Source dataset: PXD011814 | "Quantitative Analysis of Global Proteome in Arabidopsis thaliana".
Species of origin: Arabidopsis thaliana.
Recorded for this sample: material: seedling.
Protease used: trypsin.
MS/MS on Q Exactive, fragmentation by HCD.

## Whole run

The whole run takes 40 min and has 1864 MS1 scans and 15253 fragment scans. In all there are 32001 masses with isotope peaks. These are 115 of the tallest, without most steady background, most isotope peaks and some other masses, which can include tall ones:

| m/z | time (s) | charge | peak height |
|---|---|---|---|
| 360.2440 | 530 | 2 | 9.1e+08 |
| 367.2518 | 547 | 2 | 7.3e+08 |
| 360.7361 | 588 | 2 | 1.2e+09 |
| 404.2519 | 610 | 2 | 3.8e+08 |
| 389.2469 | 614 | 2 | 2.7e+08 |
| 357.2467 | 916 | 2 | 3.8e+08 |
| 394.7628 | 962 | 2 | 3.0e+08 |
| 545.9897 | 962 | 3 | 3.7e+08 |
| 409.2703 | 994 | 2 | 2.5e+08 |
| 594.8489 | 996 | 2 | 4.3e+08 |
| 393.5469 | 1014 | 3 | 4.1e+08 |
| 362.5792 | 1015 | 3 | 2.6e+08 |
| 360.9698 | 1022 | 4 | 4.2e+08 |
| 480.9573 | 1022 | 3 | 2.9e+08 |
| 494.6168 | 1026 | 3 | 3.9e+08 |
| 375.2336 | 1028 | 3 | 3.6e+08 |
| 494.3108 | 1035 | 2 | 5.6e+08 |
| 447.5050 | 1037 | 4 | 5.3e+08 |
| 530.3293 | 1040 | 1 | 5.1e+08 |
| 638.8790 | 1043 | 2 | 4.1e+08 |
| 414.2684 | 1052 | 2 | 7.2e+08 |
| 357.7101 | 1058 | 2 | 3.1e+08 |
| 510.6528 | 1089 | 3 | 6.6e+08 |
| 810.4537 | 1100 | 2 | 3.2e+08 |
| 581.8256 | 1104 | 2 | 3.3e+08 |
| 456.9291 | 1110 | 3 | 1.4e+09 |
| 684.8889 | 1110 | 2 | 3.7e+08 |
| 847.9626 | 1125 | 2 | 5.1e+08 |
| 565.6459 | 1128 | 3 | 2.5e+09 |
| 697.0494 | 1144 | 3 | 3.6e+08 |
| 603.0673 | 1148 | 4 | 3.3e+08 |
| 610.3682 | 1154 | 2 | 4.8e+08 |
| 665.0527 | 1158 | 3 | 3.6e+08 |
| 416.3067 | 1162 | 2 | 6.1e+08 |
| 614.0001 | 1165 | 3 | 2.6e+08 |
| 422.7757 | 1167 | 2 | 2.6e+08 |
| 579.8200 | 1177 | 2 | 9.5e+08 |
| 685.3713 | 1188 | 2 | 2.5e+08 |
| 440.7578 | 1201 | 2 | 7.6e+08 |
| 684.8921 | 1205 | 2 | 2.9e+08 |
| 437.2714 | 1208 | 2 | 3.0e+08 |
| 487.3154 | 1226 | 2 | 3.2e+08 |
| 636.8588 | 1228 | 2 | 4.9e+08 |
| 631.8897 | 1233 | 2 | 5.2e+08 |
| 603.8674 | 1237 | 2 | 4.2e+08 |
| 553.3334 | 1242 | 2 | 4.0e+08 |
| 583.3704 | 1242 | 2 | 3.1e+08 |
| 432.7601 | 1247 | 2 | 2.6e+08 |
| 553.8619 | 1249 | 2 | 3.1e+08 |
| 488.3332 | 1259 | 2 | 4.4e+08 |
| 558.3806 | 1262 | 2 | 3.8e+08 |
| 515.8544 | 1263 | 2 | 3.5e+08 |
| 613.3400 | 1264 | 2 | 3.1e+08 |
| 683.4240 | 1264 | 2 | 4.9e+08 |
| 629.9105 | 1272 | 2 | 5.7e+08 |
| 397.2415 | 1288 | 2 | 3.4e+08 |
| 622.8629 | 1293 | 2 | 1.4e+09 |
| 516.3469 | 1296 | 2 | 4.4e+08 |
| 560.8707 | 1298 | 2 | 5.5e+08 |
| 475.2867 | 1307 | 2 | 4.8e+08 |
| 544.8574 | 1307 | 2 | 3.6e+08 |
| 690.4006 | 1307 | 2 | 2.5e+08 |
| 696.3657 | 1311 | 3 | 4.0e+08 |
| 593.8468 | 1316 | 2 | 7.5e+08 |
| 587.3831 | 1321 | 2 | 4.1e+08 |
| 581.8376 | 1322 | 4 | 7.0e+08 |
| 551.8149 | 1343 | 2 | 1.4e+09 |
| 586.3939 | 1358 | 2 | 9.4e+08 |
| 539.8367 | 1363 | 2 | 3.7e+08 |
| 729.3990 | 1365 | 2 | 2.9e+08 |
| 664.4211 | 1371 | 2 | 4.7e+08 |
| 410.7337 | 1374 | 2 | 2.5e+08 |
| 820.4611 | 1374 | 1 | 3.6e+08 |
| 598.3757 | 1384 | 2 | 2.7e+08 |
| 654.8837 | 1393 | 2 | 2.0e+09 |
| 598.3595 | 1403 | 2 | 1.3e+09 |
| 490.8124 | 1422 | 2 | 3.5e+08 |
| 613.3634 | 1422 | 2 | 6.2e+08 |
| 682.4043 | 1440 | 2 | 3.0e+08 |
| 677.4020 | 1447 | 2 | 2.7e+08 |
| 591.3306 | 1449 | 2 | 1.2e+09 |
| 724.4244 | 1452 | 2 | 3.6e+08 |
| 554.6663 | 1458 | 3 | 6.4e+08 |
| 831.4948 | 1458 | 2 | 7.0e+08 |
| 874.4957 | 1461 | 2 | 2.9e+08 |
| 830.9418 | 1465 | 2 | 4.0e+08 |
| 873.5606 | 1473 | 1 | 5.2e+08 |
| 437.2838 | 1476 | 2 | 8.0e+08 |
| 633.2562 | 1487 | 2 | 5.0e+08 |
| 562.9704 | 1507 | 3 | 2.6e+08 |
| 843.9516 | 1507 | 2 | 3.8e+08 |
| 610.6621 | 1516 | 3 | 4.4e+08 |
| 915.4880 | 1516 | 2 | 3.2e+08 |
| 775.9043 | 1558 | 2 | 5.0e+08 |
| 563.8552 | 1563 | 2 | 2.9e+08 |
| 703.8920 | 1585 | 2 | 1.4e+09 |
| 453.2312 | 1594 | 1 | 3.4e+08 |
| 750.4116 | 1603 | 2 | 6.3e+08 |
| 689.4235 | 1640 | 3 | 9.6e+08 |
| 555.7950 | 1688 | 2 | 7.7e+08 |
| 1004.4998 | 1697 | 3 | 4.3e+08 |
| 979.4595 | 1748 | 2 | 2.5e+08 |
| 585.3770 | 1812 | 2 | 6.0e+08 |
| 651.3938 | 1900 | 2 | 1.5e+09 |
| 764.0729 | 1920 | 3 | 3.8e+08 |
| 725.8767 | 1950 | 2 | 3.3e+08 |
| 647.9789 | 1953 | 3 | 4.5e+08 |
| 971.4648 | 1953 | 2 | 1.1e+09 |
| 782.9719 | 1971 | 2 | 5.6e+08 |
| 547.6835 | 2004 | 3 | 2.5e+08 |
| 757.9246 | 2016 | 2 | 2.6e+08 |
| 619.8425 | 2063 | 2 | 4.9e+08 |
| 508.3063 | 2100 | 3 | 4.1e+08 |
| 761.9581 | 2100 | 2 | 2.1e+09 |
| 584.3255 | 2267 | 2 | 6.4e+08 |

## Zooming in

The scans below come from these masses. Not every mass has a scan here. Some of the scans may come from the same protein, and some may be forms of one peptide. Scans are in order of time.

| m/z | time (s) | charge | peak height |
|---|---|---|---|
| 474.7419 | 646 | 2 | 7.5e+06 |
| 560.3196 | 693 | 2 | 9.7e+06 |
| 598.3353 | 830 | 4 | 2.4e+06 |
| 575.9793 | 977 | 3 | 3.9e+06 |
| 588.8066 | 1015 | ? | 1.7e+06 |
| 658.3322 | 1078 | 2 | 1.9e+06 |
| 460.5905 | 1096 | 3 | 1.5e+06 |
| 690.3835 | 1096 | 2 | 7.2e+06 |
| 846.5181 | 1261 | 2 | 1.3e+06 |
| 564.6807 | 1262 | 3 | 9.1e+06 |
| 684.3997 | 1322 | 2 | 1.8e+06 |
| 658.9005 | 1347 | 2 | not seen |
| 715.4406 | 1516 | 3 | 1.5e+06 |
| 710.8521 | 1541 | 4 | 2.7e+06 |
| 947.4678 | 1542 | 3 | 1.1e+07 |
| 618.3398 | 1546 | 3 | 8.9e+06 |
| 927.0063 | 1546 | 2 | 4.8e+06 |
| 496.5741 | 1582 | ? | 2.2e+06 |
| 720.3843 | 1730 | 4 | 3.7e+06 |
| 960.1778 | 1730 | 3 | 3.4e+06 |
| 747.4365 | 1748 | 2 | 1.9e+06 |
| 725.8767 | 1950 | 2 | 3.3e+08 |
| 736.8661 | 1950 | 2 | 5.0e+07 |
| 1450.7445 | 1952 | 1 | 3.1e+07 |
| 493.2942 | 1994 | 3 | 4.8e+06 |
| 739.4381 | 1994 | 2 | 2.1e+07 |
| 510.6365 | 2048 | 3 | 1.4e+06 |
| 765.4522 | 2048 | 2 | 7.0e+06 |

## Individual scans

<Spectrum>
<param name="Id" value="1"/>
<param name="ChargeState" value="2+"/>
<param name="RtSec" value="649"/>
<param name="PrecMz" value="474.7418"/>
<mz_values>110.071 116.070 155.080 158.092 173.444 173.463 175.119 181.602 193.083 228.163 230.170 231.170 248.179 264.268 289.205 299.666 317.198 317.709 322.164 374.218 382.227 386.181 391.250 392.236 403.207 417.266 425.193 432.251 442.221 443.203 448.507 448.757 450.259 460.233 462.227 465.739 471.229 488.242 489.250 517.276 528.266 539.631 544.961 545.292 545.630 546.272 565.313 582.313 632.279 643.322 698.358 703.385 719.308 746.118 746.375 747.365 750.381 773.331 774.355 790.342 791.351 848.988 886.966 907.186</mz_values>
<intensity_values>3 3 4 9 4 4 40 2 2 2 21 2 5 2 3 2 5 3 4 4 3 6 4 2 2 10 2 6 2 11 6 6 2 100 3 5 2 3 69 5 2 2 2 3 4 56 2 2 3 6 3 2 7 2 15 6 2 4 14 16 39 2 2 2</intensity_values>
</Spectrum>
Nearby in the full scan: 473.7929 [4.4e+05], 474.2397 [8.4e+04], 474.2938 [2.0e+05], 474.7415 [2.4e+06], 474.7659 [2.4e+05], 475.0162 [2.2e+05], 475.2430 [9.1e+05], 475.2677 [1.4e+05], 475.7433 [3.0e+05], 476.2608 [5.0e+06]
Sequence: (+229.16)-SGDGPMR (near certain, 99%)
Assigned peaks:
175.119  y1
403.207  y3
460.233  y4
632.279  y6
317.198  b1
374.218  b2
489.250  b3
546.272  b4
643.322  b5
774.355  b6
158.092  y1-17
386.181  y3-17
442.221  y4-18
443.203  y4-17
528.266  b4-18
289.205  a1
465.739  p-18^2+
155.080  internal GP
230.170  tag ion

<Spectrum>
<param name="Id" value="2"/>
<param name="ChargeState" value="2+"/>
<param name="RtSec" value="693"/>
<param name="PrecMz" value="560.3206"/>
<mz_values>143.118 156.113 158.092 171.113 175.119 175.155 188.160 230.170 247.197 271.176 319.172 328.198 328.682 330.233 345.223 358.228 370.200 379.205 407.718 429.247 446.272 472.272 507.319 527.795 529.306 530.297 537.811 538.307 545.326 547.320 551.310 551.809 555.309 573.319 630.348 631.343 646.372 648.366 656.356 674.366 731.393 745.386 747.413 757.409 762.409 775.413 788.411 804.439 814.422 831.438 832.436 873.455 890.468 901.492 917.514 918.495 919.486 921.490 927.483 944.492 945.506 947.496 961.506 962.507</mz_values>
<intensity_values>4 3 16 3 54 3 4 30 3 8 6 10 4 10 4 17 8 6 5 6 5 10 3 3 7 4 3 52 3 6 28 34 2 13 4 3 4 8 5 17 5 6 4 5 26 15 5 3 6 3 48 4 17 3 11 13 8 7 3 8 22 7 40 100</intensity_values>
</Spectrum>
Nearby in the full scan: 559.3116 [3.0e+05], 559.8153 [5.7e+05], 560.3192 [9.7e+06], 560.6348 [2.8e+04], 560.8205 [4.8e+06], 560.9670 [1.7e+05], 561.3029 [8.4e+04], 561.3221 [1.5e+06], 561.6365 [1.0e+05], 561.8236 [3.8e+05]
Sequence: (+229.16)-QNTTTGLR (near certain, 99%)
Assigned peaks:
175.119  y1
345.223  y3
446.272  y4
547.320  y5
648.366  y6
762.409  y7
358.228  b1
472.272  b2
573.319  b3
674.366  b4
775.413  b5
832.436  b6
158.092  y1-17
271.176  y2-17
328.198  y3-17
429.247  y4-17
529.306  y5-18
530.297  y5-17
631.343  y6-17
745.386  y7-17
555.309  b3-18
656.356  b4-18
757.409  b5-18
814.422  b6-18
330.233  a1
545.326  a3
646.372  a4
804.439  a6
551.310  p-18^2+
551.809  p-17^2+
143.118  internal GL-28
171.113  internal GL
230.170  tag ion

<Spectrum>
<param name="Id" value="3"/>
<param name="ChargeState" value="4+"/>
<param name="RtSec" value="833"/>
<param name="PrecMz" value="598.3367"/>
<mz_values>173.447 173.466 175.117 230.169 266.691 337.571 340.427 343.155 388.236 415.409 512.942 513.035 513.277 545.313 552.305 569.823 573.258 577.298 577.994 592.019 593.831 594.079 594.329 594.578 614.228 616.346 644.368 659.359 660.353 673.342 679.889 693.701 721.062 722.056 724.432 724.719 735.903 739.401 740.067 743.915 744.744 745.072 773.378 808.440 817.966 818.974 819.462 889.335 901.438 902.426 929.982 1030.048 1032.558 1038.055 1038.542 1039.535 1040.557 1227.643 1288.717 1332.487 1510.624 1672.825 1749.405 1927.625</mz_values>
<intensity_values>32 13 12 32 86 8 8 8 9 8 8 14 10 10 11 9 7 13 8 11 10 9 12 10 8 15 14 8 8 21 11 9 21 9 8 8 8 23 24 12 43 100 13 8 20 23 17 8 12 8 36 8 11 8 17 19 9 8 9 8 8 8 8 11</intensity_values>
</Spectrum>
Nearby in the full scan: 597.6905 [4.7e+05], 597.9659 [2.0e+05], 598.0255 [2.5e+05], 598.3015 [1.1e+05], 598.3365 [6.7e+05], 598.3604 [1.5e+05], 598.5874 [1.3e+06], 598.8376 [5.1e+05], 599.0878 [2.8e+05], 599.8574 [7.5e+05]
Sequence: (+229.16)-SVEAANK(+229.16)EAQEQDK(+229.16)R (near certain, 99%)
Assigned peaks:
175.117  y1
266.691  y2^2+
388.236  y4^2+
1032.558  y6
552.305  y7^2+
545.313  b3
616.346  b4
644.368  b8^2+
679.889  b9^2+
743.915  b10^2+
808.440  b11^2+
929.982  b13^2+
739.401  b14^3+
593.831  p-18^4+
594.079  p-17^4+
230.169  tag ion
594.329  p-17^4+ isotope
594.578  p-17^4+ 2nd isotope

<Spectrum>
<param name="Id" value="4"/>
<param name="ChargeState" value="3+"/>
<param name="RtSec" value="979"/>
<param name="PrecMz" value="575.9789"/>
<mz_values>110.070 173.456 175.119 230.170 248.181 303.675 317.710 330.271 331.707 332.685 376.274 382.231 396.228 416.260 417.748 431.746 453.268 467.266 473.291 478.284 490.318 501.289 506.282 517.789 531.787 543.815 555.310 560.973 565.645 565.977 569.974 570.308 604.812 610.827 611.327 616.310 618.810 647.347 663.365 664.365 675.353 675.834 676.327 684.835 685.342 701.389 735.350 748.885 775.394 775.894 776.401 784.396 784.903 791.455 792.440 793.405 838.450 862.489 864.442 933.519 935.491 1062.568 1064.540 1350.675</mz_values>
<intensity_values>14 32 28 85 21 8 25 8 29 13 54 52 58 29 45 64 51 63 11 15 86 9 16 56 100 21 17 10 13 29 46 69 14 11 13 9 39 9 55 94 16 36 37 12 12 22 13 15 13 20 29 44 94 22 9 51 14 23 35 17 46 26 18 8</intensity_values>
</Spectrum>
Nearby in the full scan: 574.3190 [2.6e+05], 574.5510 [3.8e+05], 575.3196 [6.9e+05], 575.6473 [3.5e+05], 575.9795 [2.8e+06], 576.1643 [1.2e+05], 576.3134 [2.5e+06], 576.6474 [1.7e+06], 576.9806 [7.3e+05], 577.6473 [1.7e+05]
Sequence: unknown

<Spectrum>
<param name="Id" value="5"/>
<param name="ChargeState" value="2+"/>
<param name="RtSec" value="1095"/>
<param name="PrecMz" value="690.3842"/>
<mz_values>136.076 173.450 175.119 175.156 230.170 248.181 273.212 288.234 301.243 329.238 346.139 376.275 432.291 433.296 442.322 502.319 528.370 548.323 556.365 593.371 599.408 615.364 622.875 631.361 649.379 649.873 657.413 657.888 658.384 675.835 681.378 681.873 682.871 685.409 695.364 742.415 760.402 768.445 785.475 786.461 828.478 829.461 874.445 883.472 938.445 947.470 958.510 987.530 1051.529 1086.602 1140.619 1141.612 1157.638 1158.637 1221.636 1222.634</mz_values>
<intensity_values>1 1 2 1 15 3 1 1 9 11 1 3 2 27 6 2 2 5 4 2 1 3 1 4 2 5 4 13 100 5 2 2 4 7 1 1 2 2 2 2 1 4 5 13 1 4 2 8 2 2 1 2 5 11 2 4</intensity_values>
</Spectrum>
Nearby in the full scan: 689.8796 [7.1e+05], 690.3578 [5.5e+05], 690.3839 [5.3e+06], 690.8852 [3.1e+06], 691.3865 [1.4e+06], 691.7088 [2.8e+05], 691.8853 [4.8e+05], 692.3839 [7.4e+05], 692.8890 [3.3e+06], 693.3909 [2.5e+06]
Sequence: (+229.16)-VLNEM(+15.99)N(+0.98)GK(+229.16) (near certain, 99%)
Assigned peaks:
376.275  y1
433.296  y2
548.323  y3
695.364  y4
938.445  y6
1051.529  y7
329.238  b1
442.322  b2
556.365  b3
685.409  b4
947.470  b6
631.361  y4-64
760.402  y5-64
874.445  y6-64
987.530  y7-64
768.445  b5-64
883.472  b6-64
301.243  a1
528.370  a3
657.413  a4
658.384  p-64^2+
681.378  p-18^2+
681.873  p-17^2+
230.170  tag ion

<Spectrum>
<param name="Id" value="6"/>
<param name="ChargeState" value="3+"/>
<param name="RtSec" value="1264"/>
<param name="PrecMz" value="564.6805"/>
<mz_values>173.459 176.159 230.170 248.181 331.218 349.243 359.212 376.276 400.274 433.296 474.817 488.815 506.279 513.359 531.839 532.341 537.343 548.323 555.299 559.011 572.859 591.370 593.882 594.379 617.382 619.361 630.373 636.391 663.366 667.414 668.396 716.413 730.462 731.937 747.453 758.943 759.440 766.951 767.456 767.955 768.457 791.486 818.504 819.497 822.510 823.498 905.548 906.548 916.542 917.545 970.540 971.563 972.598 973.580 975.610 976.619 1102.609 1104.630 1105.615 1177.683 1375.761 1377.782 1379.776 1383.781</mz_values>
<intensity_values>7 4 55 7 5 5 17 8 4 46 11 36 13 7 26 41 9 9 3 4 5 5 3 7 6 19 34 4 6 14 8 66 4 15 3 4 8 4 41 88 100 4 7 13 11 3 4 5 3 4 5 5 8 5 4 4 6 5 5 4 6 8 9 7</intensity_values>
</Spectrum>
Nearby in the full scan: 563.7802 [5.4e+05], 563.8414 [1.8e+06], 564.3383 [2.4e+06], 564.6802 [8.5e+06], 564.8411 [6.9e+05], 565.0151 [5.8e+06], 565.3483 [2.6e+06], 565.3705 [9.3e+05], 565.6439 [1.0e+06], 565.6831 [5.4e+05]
Sequence: (+229.16)-EFLK(+229.16)PADGK(+229.16) (near certain, 99%)
Assigned peaks:
376.276  y1
433.296  y2
548.323  y3
716.413  y5
593.882  y7^2+
667.414  y8^2+
359.212  b1
506.279  b2
619.361  b3
976.619  b4
488.815  b4^2+
537.343  b5^2+
572.859  b6^2+
630.373  b7^2+
331.218  a1
591.370  a3
230.170  tag ion

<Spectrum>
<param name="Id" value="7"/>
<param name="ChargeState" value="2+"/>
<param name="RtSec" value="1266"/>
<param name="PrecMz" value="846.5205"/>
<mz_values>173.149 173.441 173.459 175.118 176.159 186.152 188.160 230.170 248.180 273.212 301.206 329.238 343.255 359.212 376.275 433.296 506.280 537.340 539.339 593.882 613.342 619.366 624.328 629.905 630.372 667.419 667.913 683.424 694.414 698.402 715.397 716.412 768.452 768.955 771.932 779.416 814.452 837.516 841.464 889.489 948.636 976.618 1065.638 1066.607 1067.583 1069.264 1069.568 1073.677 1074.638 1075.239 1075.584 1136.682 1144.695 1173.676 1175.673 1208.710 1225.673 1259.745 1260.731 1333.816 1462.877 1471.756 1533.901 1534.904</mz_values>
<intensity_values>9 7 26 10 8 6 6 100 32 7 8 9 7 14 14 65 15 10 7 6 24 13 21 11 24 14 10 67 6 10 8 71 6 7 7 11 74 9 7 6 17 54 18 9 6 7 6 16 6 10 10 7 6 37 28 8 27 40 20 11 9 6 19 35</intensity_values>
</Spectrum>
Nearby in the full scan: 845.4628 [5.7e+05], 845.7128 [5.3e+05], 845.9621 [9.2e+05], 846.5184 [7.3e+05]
Same neutral mass as scan 6, at another charge and at about the same time. Recurring here: scan 6's b4, b5^2+, b7^2+, y1, y2, y5, y7^2+ and y8^2+.
Sequence: (+229.16)-EFLK(+229.16)PADGK(+229.16) (near certain, 99%)
Assigned peaks:
376.275  y1
433.296  y2
716.412  y5
593.882  y7^2+
1333.816  y8
667.419  y8^2+
359.212  b1
506.280  b2
619.366  b3
976.618  b4
1073.677  b5
537.340  b5^2+
1144.695  b6
1259.745  b7
630.372  b7^2+
698.402  y5-18
837.516  p-18^2+
230.170  tag ion

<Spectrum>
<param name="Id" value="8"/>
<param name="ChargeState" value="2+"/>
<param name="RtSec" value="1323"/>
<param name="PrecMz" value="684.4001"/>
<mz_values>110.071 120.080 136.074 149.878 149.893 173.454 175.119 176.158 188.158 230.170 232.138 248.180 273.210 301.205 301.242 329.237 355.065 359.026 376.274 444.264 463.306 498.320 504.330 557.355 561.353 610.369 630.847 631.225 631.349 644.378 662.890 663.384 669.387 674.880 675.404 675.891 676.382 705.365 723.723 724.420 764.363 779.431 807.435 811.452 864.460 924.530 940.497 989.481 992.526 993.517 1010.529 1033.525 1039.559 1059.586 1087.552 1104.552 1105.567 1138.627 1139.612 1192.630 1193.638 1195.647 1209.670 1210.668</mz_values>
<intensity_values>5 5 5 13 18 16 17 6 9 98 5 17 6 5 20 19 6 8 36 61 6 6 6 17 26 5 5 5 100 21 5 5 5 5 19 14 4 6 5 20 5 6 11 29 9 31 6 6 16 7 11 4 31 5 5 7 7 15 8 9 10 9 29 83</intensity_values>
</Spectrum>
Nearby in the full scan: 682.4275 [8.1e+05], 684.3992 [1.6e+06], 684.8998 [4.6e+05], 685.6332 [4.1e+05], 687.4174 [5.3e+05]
Sequence: (+229.16)-VDLSYGQK(+229.16) (near certain, 99%)
Assigned peaks:
376.274  y1
504.330  y2
561.353  y3
724.420  y4
811.452  y5
924.530  y6
1039.559  y7
329.237  b1
444.264  b2
557.355  b3
644.378  b4
807.435  b5
864.460  b6
992.526  b7
301.242  a1
675.404  p-18^2+
675.891  p-17^2+
136.074  imm(Y)
230.170  tag ion

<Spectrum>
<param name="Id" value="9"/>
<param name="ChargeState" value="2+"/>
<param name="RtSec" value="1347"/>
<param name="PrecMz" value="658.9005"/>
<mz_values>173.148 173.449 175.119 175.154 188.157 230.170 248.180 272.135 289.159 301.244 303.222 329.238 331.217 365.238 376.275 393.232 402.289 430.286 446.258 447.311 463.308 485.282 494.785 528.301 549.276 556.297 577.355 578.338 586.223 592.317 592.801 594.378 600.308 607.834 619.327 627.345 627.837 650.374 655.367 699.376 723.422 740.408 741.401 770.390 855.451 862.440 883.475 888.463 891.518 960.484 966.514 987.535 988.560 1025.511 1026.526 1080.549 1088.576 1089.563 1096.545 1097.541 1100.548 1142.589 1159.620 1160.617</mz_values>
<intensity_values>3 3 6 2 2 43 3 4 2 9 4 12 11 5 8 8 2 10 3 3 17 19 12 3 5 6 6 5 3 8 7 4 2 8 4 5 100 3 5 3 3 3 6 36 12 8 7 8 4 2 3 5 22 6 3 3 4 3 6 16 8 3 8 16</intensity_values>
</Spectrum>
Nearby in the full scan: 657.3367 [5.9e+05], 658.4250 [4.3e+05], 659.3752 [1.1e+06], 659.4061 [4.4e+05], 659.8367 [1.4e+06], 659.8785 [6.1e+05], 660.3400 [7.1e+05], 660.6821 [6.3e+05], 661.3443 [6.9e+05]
Sequence: (+229.16)-VPPAEFAK(+229.16) (near certain, 99%)
Assigned peaks:
376.275  y1
447.311  y2
891.518  y6
446.258  y6^2+
988.560  y7
494.785  y7^2+
329.238  b1
594.378  b4
723.422  b5
430.286  y2-17
577.355  y3-17
301.244  a1
230.170  tag ion

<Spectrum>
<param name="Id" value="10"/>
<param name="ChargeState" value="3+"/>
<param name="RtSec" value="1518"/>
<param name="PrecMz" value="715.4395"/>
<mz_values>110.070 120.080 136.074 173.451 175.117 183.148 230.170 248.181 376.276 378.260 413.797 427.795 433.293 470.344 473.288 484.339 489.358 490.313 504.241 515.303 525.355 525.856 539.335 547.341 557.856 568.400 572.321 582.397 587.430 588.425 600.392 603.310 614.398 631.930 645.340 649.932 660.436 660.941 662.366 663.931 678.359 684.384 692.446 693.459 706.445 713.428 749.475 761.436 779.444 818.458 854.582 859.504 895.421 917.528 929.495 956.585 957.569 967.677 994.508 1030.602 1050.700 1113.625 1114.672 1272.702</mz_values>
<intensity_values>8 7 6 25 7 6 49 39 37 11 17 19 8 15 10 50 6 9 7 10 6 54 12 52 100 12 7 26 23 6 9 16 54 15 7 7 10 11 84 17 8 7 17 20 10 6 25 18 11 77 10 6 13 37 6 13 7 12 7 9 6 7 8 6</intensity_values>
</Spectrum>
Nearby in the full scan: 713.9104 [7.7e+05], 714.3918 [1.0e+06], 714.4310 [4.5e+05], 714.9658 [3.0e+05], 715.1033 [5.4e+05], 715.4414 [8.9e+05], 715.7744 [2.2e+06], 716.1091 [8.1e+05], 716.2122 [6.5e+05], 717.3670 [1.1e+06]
Sequence: (+229.16)-K(+229.16)PAVIM(+15.99)IVGVN(+0.98)GGGK(+229.16) (near certain, 99%)
Assigned peaks:
376.276  y1
433.293  y2
490.313  y3
547.341  y4
662.366  y5
761.436  y6
818.458  y7
917.528  y8
1030.602  y9
779.444  y14^2+
587.430  b1
378.260  b3^2+
854.582  b4
427.795  b4^2+
967.677  b5
484.339  b5^2+
557.856  b6^2+
614.398  b7^2+
663.931  b8^2+
692.446  b9^2+
473.288  y3-17
645.340  y5-17
1050.700  b6-64
230.170  tag ion

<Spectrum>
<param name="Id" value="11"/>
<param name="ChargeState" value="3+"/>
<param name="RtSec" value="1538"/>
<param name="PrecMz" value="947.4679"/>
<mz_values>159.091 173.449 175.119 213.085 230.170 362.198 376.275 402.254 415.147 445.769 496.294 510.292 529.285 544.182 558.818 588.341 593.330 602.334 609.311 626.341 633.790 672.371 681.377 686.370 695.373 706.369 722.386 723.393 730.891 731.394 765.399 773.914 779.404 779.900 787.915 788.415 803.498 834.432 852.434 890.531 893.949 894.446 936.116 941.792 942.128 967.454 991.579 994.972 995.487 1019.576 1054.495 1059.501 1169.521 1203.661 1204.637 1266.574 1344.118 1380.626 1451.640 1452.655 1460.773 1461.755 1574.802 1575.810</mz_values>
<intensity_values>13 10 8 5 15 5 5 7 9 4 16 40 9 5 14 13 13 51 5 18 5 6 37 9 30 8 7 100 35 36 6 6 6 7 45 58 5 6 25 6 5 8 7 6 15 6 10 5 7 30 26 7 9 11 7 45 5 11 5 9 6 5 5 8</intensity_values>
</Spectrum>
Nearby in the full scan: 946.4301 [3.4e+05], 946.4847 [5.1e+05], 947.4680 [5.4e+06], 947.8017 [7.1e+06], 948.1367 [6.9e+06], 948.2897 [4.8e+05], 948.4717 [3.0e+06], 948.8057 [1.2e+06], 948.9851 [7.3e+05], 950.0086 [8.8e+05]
Sequence: (+229.16)-SK(+229.16)ESEPSWANPDSDEPPPWAR (near certain, 99%)
Assigned peaks:
175.119  y1
529.285  y4
626.341  y5
723.393  y6
362.198  y6^2+
852.434  y7
967.454  y8
1054.495  y9
1169.521  y10
1266.574  y11
633.790  y11^2+
1380.626  y12
1451.640  y13
803.498  b3
402.254  b3^2+
890.531  b4
445.769  b4^2+
1019.576  b5
510.292  b5^2+
558.818  b6^2+
1203.661  b7
602.334  b7^2+
695.373  b8^2+
1460.773  b9
730.891  b9^2+
1574.802  b10
787.915  b10^2+
893.949  b12^2+
994.972  b14^2+
1059.501  b15^2+
609.311  y5-17
706.369  y6-17
834.432  y7-18
593.330  b7-18^2+
686.370  b8-18^2+
722.386  b9-17^2+
779.404  b10-17^2+
991.579  a5
941.792  p-17^3+
213.085  internal PD
415.147  internal PDSD
159.091  imm(W)
230.170  tag ion
731.394  b9^2+ isotope
779.900  b10-17^2+ isotope
788.415  b10^2+ isotope
894.446  b12^2+ isotope
942.128  p-17^3+ isotope
1575.810  b10 isotope

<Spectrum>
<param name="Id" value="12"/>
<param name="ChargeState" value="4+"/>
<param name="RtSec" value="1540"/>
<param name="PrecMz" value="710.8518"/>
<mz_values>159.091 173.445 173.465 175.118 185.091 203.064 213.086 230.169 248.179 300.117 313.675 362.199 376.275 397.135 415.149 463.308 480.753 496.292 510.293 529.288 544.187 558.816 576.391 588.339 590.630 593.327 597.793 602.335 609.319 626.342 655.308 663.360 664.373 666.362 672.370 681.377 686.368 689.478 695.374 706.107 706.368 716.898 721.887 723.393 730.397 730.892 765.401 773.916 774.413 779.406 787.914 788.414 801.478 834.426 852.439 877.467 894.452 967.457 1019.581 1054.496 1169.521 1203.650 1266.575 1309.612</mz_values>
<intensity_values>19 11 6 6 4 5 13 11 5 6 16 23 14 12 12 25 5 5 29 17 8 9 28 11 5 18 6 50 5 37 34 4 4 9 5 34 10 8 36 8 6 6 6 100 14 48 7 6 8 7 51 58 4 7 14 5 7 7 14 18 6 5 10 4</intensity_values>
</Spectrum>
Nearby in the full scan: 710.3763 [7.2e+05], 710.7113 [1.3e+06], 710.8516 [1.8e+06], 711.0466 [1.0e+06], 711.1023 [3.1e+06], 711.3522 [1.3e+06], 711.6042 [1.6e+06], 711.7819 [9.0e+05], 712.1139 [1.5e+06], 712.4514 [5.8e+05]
The same neutral mass as scan 11, in a different charge state and at about the same time. The peaks in common include scan 11's y5, y6, y6^2+, y7, y8, y9, y10 and y11.
Sequence: (+229.16)-SK(+229.16)ESEPSWANPDSDEPPPWAR (near certain, 99%)
Assigned peaks:
175.118  y1
529.288  y4
626.342  y5
313.675  y5^2+
723.393  y6
362.199  y6^2+
852.439  y7
967.457  y8
1054.496  y9
1169.521  y10
1266.575  y11
1019.581  b5
510.293  b5^2+
558.816  b6^2+
1203.650  b7
602.335  b7^2+
695.374  b8^2+
730.892  b9^2+
787.914  b10^2+
609.319  y5-17
706.368  y6-17
834.426  y7-18
593.327  b7-18^2+
686.368  b8-18^2+
721.887  b9-18^2+
779.406  b10-17^2+
185.091  internal PS
203.064  internal DS
213.086  internal PD
300.117  internal PDS
415.149  internal PDSD
544.187  internal PDSDE
159.091  imm(W)
230.169  tag ion
788.414  b10^2+ isotope

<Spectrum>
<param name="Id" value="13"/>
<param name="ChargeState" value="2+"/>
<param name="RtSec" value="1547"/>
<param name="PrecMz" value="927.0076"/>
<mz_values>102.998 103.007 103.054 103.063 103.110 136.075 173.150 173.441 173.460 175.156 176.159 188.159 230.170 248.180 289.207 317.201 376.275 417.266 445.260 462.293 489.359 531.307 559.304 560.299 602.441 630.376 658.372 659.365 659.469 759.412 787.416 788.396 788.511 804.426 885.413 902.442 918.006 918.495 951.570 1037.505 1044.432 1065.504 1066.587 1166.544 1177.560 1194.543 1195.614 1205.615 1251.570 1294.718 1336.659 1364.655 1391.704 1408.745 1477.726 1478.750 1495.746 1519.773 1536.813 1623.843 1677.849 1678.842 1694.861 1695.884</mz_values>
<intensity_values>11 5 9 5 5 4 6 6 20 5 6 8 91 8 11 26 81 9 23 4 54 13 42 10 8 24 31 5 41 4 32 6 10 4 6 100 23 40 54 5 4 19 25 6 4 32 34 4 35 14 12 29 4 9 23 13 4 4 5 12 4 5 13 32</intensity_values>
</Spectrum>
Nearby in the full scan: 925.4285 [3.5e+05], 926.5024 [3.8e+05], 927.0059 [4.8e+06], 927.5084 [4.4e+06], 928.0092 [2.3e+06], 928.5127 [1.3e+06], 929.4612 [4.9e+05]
Sequence: (+229.16)-SQNVEDYEGIIK(+229.16) (near certain, 99%)
Assigned peaks:
376.275  y1
489.359  y2
602.441  y3
659.469  y4
788.511  y5
951.570  y6
1066.587  y7
1294.718  y9
1408.745  y10
1536.813  y11
317.201  b1
445.260  b2
559.304  b3
658.372  b4
787.416  b5
902.442  b6
1065.504  b7
1194.543  b8
1251.570  b9
1364.655  b10
1477.726  b11
1391.704  y10-17
1519.773  y11-17
885.413  b6-17
289.207  a1
417.266  a2
531.307  a3
630.376  a4
1037.505  a7
1166.544  a8
1336.659  a10
918.006  p-18^2+
918.495  p-17^2+
136.075  imm(Y)
230.170  tag ion

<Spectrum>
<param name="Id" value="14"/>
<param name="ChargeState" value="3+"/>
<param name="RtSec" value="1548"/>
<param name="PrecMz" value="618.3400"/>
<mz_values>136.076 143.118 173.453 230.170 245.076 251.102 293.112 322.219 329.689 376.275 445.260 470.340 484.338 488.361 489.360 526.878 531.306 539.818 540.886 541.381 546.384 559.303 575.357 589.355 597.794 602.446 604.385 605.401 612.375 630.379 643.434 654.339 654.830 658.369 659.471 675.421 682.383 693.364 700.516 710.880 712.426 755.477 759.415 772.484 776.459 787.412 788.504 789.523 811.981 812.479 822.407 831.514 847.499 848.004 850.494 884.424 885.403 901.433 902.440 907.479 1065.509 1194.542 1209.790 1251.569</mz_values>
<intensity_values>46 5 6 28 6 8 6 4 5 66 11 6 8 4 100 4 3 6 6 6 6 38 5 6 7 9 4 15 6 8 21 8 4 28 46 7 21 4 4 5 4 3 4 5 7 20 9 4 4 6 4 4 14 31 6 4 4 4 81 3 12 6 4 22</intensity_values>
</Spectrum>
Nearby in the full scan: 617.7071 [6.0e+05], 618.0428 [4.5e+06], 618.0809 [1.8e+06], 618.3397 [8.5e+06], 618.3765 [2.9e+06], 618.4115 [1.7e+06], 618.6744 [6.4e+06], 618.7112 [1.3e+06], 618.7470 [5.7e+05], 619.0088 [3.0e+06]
The same neutral mass as scan 13, in a different charge state and at about the same time. The peaks in common include that scan's b7, b8, b9, y1, y2, y3, y4 and y5.
Sequence: (+229.16)-SQNVEDYEGIIK(+229.16) (near certain, 99%)
Assigned peaks:
376.275  y1
489.360  y2
602.446  y3
659.471  y4
788.504  y5
445.260  b2
559.303  b3
658.369  b4
787.412  b5
902.440  b6
1065.509  b7
1194.542  b8
1251.569  b9
884.424  b6-18
885.403  b6-17
531.306  a3
630.379  a4
759.415  a5
245.076  internal ED
293.112  internal YE
136.076  imm(Y)
230.170  tag ion

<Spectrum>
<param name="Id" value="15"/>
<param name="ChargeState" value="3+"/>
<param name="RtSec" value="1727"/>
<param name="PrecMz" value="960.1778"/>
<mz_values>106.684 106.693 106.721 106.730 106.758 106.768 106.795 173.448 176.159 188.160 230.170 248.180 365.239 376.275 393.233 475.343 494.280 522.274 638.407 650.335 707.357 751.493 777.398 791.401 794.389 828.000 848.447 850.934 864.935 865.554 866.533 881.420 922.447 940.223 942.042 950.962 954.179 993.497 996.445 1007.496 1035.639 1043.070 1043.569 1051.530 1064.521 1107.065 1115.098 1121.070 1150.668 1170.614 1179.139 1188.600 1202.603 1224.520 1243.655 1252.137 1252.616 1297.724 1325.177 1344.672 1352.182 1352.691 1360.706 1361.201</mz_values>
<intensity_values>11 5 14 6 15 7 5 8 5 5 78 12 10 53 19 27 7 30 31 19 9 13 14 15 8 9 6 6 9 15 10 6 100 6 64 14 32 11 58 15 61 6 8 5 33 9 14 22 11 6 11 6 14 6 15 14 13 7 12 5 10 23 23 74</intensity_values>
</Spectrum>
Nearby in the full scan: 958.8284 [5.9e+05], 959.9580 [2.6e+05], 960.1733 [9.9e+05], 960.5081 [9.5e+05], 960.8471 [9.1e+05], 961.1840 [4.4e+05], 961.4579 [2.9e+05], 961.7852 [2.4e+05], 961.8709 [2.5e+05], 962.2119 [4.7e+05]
Sequence: (+229.16)-YEQGSSDGGNK(+229.16)FDGLNLYVK(+229.16) (near certain, 99%)
Assigned peaks:
376.275  y1
475.343  y2
638.407  y3
751.493  y4
1035.639  y7
1150.668  y8
1297.724  y9
828.000  y10^2+
942.042  y13^2+
1043.070  y15^2+
1115.098  y17^2+
1179.139  y18^2+
1243.655  y19^2+
393.233  b1
522.274  b2
650.335  b3
707.357  b4
794.389  b5
881.420  b6
996.445  b7
791.401  b11^2+
864.935  b12^2+
922.447  b13^2+
950.962  b14^2+
1007.496  b15^2+
1064.521  b16^2+
1121.070  b17^2+
1202.603  b18^2+
1252.137  b19^2+
1170.614  y18-17^2+
365.239  a1
494.280  a2
954.179  p-18^3+
230.170  tag ion
1043.569  y15^2+ isotope

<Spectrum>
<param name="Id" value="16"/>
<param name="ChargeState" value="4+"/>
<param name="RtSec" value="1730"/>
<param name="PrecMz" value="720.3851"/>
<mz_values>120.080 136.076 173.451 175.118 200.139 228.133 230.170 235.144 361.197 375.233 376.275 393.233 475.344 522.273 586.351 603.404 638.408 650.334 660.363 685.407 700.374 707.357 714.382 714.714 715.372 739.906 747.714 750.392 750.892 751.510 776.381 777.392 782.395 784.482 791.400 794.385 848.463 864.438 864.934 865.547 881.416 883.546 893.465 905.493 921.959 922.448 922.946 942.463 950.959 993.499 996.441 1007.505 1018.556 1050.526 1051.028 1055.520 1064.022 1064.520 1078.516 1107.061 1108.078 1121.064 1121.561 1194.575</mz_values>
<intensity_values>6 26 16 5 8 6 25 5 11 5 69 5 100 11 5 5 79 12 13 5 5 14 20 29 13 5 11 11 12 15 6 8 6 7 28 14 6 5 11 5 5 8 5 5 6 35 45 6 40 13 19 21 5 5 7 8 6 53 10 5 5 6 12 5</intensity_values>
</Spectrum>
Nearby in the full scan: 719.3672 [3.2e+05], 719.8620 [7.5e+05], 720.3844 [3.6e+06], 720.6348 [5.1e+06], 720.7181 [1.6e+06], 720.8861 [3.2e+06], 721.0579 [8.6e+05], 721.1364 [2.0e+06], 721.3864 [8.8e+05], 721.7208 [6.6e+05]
The same neutral mass as scan 15, in a different charge state and at about the same time. The peaks in common include that scan's b13^2+, b14^2+, b15^2+, b16^2+, b17^2+, y1, y2 and y3.
Sequence: (+229.16)-YEQGSSDGGNK(+229.16)FDGLNLYVK(+229.16) (near certain, 99%)
Assigned peaks:
376.275  y1
475.344  y2
638.408  y3
393.233  b1
522.273  b2
650.334  b3
707.357  b4
794.385  b5
881.416  b6
996.441  b7
791.400  b11^2+
864.934  b12^2+
922.448  b13^2+
950.959  b14^2+
1007.505  b15^2+
1064.520  b16^2+
1121.064  b17^2+
776.381  b5-18
782.395  b11-18^2+
1055.520  b16-18^2+
200.139  internal LN-28
228.133  internal LN
586.351  internal GGNK(+229.16)
120.080  imm(F)
136.076  imm(Y)
230.170  tag ion
922.946  b13^2+ isotope
1121.561  b17^2+ isotope

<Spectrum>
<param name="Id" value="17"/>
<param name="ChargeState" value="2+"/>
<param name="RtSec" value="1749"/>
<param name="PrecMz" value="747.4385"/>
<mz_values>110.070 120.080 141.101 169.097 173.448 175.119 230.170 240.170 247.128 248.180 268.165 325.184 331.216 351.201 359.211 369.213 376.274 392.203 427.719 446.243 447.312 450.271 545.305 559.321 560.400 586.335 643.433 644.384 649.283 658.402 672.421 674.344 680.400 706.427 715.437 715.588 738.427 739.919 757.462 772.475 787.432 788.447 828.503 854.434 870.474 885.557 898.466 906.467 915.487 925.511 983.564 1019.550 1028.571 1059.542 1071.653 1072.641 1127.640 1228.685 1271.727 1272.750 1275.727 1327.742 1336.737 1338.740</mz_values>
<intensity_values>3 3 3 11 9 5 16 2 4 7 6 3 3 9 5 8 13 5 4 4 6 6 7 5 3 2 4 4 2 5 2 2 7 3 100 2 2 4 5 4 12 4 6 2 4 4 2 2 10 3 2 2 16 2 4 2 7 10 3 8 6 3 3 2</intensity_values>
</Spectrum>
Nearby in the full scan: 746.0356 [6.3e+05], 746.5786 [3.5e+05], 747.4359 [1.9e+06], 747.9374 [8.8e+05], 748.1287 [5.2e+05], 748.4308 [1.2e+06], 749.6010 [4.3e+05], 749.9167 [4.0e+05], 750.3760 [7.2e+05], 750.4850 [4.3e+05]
Sequence: (+229.16)-ESVLEM(+15.99)LAK(+229.16) (near certain, 99%)
Assigned peaks:
376.274  y1
447.312  y2
560.400  y3
359.211  b1
446.243  b2
545.305  b3
658.402  b4
787.432  b5
643.433  y4-64
772.475  y5-64
885.557  y6-64
1071.653  y8-64
559.321  y8-18^2+
870.474  b6-64
983.564  b7-64
331.216  a1
715.437  p-64^2+
738.427  p-18^2+
230.170  tag ion

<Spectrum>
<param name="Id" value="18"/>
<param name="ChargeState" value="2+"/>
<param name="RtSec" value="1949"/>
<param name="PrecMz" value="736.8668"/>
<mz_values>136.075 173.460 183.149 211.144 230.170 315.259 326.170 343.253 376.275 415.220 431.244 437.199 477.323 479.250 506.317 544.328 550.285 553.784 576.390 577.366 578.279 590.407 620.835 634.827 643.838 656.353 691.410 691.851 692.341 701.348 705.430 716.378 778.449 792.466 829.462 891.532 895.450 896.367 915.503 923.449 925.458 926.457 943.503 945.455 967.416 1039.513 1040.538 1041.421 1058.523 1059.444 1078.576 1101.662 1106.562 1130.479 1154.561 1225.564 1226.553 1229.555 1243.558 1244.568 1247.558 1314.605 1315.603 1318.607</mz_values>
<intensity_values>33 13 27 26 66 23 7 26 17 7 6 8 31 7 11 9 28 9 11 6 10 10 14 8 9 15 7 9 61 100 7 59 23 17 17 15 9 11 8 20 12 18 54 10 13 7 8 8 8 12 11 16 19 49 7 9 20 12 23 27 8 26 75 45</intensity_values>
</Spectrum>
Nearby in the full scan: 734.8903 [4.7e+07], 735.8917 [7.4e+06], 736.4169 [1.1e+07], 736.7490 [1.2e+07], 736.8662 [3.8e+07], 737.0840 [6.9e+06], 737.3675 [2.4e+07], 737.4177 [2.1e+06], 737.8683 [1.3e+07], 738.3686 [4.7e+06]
Sequence: (+229.16)-IYAC(+57.02)GELPLDA + a sodium ion in place of a proton (+21.982 Da) (site open) (toss-up, 45%)
Assigned peaks:
437.199  y4
550.285  y5
967.416  y9
1130.479  y10
343.253  b1
506.317  b2
923.449  b6
315.259  a1
895.450  a6
136.075  imm(Y)
230.170  tag ion

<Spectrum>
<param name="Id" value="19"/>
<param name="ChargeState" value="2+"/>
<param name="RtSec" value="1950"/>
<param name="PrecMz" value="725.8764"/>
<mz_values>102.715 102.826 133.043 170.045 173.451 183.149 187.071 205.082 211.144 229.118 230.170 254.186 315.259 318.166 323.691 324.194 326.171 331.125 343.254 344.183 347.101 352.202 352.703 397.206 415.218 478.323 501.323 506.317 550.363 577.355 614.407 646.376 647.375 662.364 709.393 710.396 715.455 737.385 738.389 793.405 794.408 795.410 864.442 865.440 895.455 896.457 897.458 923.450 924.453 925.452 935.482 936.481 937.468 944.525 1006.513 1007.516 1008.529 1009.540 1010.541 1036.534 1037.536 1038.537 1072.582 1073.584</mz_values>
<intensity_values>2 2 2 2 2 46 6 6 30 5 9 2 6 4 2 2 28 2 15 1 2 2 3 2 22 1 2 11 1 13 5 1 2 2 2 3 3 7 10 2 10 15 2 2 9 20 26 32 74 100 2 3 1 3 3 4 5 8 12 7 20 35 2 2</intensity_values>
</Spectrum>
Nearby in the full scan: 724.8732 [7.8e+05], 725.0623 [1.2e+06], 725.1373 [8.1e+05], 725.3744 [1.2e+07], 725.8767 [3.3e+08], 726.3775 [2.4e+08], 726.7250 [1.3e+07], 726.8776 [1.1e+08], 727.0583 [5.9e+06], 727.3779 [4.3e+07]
Sequence: (+229.16)-IYAC(+57.02)GELPLDA (near certain, 99%)
Assigned peaks:
205.082  y2
318.166  y3
415.218  y4
343.254  b1
506.317  b2
577.355  b3
737.385  b4
794.408  b5
923.450  b6
1036.534  b7
187.071  y2-18
397.206  y4-18
315.259  a1
478.323  a2
709.393  a4
895.455  a6
326.171  internal PLD
347.101  internal C(+57.02)GE
133.043  imm(C(cam))
230.170  tag ion
Likely interfering peptide: (+229.16)-LTGITGGDQVAAAMGIYGPR, charge 3, m/z 726.39; its peaks: b3 501.323, b4 614.407, y6 662.364, b5 715.455, y7 793.405, y8 864.442, y9 935.482, b8 944.525, y10 1006.513, b9 1072.582

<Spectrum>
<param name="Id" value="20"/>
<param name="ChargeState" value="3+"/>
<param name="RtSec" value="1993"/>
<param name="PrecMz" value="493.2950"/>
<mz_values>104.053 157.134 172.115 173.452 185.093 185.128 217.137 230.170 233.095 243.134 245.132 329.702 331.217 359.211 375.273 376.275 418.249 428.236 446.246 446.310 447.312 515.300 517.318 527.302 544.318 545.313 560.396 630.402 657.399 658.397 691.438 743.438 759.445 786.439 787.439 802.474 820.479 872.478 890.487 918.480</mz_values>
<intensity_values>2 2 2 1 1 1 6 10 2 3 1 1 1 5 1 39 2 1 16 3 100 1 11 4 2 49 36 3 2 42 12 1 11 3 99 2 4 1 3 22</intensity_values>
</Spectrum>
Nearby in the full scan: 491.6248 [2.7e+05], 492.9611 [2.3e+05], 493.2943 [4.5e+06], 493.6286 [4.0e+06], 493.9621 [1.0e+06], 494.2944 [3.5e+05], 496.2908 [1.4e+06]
Compared with scan 17, the neutral mass is about 16.00 Da lighter. The peaks in common include that scan's b1, b2, b3, b4, b5, y1, y2 and y3.
Sequence: (+229.16)-ESVLEMLAK(+229.16) (near certain, 99%)
Assigned peaks:
376.275  y1
447.312  y2
560.396  y3
691.438  y4
820.479  y5
359.211  b1
446.246  b2
545.313  b3
658.397  b4
787.439  b5
918.480  b6
802.474  y5-18
428.236  b2-18
527.302  b3-18
331.217  a1
418.249  a2
517.318  a3
630.402  a4
759.445  a5
890.487  a6
157.134  internal LA-28
185.128  internal LA
217.137  internal ML-28
243.134  internal LE
245.132  internal ML
104.053  imm(M)
230.170  tag ion

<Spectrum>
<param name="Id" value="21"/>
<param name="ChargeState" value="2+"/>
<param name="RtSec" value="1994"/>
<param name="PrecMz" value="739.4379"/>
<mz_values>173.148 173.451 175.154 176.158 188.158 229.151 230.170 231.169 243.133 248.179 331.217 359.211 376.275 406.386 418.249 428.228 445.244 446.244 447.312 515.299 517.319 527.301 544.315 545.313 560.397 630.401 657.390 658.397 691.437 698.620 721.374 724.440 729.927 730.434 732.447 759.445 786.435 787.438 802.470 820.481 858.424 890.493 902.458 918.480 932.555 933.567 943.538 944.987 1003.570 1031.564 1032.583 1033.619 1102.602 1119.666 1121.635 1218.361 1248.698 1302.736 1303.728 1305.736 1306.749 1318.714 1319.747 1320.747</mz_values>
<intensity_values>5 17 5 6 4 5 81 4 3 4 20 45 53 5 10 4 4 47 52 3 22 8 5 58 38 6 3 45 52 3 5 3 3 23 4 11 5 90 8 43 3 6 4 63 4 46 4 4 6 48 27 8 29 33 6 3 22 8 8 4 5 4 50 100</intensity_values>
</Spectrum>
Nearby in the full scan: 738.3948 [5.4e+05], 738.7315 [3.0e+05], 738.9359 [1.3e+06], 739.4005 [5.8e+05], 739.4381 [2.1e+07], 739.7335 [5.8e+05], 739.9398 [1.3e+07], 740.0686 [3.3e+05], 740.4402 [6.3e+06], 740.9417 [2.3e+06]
The same neutral mass as scan 20, at another charge and at about the same time. The peaks in common include that scan's b4, b5, b6, y1, y2, y3, y4 and y5.
Sequence: (+229.16)-ESVLEMLAK(+229.16) (near certain, 99%)
Assigned peaks:
376.275  y1
447.312  y2
560.397  y3
691.437  y4
820.481  y5
933.567  y6
1119.666  y8
359.211  b1
446.244  b2
545.313  b3
658.397  b4
787.438  b5
918.480  b6
1031.564  b7
1102.602  b8
802.470  y5-18
527.301  b3-18
331.217  a1
418.249  a2
517.319  a3
630.401  a4
759.445  a5
1003.570  a7
730.434  p-18^2+
243.133  internal LE
230.170  tag ion

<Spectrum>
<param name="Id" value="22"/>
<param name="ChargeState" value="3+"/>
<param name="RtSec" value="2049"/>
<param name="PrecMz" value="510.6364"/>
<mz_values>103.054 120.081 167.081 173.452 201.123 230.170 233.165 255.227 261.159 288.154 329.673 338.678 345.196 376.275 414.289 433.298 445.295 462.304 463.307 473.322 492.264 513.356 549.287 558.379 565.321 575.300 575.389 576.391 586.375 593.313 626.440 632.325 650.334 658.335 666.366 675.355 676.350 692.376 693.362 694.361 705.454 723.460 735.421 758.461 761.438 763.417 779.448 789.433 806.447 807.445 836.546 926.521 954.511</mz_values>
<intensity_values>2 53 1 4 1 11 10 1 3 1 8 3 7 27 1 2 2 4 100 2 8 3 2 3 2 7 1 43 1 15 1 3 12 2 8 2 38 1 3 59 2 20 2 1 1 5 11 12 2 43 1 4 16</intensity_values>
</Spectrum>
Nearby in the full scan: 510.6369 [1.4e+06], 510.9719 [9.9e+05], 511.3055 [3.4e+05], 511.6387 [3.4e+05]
Sequence: (+229.16)-DFTTLFLSK(+229.16) (near certain, 99%)
Assigned peaks:
376.275  y1
463.307  y2
576.391  y3
723.460  y4
836.546  y5
345.196  b1
492.264  b2
593.313  b3
694.361  b4
807.445  b5
954.511  b6
445.295  y2-18
558.379  y3-18
705.454  y4-18
575.300  b3-18
676.350  b4-18
789.433  b5-18
565.321  a3
666.366  a4
779.448  a5
926.521  a6
201.123  internal LS
233.165  internal LF-28
261.159  internal LF
120.081  imm(F)
230.170  tag ion

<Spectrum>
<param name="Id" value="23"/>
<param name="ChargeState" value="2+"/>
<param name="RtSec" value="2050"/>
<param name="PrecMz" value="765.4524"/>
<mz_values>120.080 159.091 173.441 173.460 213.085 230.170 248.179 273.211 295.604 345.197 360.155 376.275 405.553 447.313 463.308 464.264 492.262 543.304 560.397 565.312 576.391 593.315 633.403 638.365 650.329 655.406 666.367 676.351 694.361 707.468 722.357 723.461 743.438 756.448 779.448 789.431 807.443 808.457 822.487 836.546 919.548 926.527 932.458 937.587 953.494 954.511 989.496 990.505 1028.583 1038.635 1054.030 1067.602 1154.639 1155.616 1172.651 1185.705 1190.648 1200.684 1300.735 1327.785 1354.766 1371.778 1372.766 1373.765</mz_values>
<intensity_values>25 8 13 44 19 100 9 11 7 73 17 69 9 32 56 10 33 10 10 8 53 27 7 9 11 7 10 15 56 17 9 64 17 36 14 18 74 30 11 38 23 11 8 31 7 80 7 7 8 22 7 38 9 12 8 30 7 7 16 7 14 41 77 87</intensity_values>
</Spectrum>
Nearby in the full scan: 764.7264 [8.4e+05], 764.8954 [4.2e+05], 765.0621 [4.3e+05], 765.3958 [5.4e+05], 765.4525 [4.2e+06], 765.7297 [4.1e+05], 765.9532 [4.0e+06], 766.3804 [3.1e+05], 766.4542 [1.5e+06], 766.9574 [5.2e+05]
Same neutral mass as scan 22, at another charge and at about the same time. Shared peaks include that scan's b4, b5, b6, y1, y2, y3, y4 and y5.
Sequence: (+229.16)-DFTTLFLSK(+229.16) (near certain, 99%)
Assigned peaks:
376.275  y1
463.308  y2
576.391  y3
723.461  y4
836.546  y5
937.587  y6
1038.635  y7
1185.705  y8
345.197  b1
492.262  b2
593.315  b3
694.361  b4
807.443  b5
954.511  b6
1067.602  b7
1154.639  b8
676.351  b4-18
789.431  b5-18
464.264  a2
565.312  a3
666.367  a4
779.448  a5
756.448  p-18^2+
120.080  imm(F)
230.170  tag ion

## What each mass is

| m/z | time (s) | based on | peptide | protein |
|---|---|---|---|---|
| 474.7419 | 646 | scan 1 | (+229.16)-SGDGPMR | PAB4 |
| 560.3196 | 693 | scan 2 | (+229.16)-QNTTTGLR | hypothetical protein (A0A7G2EF98) |
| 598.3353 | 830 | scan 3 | (+229.16)-SVEAANK(+229.16)EAQEQDK(+229.16)R | Transmembrane protein (A0A5S9XJV4) |
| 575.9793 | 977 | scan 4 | unlabelled | - |
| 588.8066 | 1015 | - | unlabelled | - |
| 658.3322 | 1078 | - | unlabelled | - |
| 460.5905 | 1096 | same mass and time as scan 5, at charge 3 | (+229.16)-VLNEM(+15.99)N(+0.98)GK(+229.16) | PAB4 |
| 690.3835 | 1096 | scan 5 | (+229.16)-VLNEM(+15.99)N(+0.98)GK(+229.16) | PAB4 |
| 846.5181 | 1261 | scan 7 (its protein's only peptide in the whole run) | (+229.16)-EFLK(+229.16)PADGK(+229.16) | RGGB (or a close relative) (rests on one peptide) |
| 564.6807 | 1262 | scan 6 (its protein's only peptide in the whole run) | (+229.16)-EFLK(+229.16)PADGK(+229.16) | RGGB (or a close relative) (rests on one peptide) |
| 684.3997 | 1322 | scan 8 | (+229.16)-VDLSYGQK(+229.16) | DUF7081 domain-containing protein (A0A5S9XF08) |
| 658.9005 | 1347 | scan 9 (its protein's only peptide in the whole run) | (+229.16)-VPPAEFAK(+229.16) | Peptidyl-prolyl cis-trans isomerase (A0A178WE75) (rests on one peptide) |
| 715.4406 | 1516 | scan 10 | (+229.16)-K(+229.16)PAVIM(+15.99)IVGVN(+0.98)GGGK(+229.16) | CPFTSY |
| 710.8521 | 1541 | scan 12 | (+229.16)-SK(+229.16)ESEPSWANPDSDEPPPWAR | Transmembrane protein (A0A5S9XJV4) |
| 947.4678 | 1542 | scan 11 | (+229.16)-SK(+229.16)ESEPSWANPDSDEPPPWAR | Transmembrane protein (A0A5S9XJV4) |
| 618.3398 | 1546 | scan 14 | (+229.16)-SQNVEDYEGIIK(+229.16) | hypothetical protein (A0A7G2EF98) |
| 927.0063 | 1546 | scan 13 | (+229.16)-SQNVEDYEGIIK(+229.16) | hypothetical protein (A0A7G2EF98) |
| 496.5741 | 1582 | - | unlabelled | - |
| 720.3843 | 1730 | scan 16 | (+229.16)-YEQGSSDGGNK(+229.16)FDGLNLYVK(+229.16) | PAB4 |
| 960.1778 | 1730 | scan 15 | (+229.16)-YEQGSSDGGNK(+229.16)FDGLNLYVK(+229.16) | PAB4 |
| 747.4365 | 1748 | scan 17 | (+229.16)-ESVLEM(+15.99)LAK(+229.16) | CPFTSY |
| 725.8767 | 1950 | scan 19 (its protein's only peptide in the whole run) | (+229.16)-IYAC(+57.02)GELPLDA | CYP20-3 (rests on one peptide) |
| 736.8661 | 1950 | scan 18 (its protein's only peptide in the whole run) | (+229.16)-IYAC(+57.02)GELPLDA plus a sodium ion in place of a proton (+21.982 Da), site not determined (only a guess) | CYP20-3, if the peptide is right (rests on one peptide) |
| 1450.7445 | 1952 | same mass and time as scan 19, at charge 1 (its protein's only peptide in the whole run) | (+229.16)-IYAC(+57.02)GELPLDA | CYP20-3 (rests on one peptide) |
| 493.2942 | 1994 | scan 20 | (+229.16)-ESVLEMLAK(+229.16) | CPFTSY |
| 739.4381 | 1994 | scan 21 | (+229.16)-ESVLEMLAK(+229.16) | CPFTSY |
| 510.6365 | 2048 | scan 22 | (+229.16)-DFTTLFLSK(+229.16) | DUF7081 domain-containing protein (A0A5S9XF08) |
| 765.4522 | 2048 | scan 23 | (+229.16)-DFTTLFLSK(+229.16) | DUF7081 domain-containing protein (A0A5S9XF08) |

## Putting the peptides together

- Scans 1, 5, 15 and 16: 3 peptides of Polyadenylate-binding protein 4 (PAB4, O22173). These scans cover residues 314-333, 384-391 and 496-502 of its 662 residues.
- Scans 2, 13 and 14: 2 peptides of hypothetical protein (AT9943_LOCUS8433, A0A7G2EF98). These scans cover residues 29-40 and 435-442 of its 1652 residues.
- Scans 3, 11 and 12: 2 peptides of Transmembrane protein (C24_LOCUS15394, A0A5S9XJV4). These scans cover residues 67-87 and 163-177 of its 181 residues.
- Scans 8, 22 and 23: 2 peptides of DUF7081 domain-containing protein (At3g22520, A0A5S9XF08). These scans cover residues 416-424 and 544-551 of its 600 residues.
- Scans 10, 17, 20 and 21: 2 peptides of Cell division protein FtsY homolog, chloroplastic (CPFTSY, O80842). These scans cover residues 142-150 and 163-177 of its 366 residues.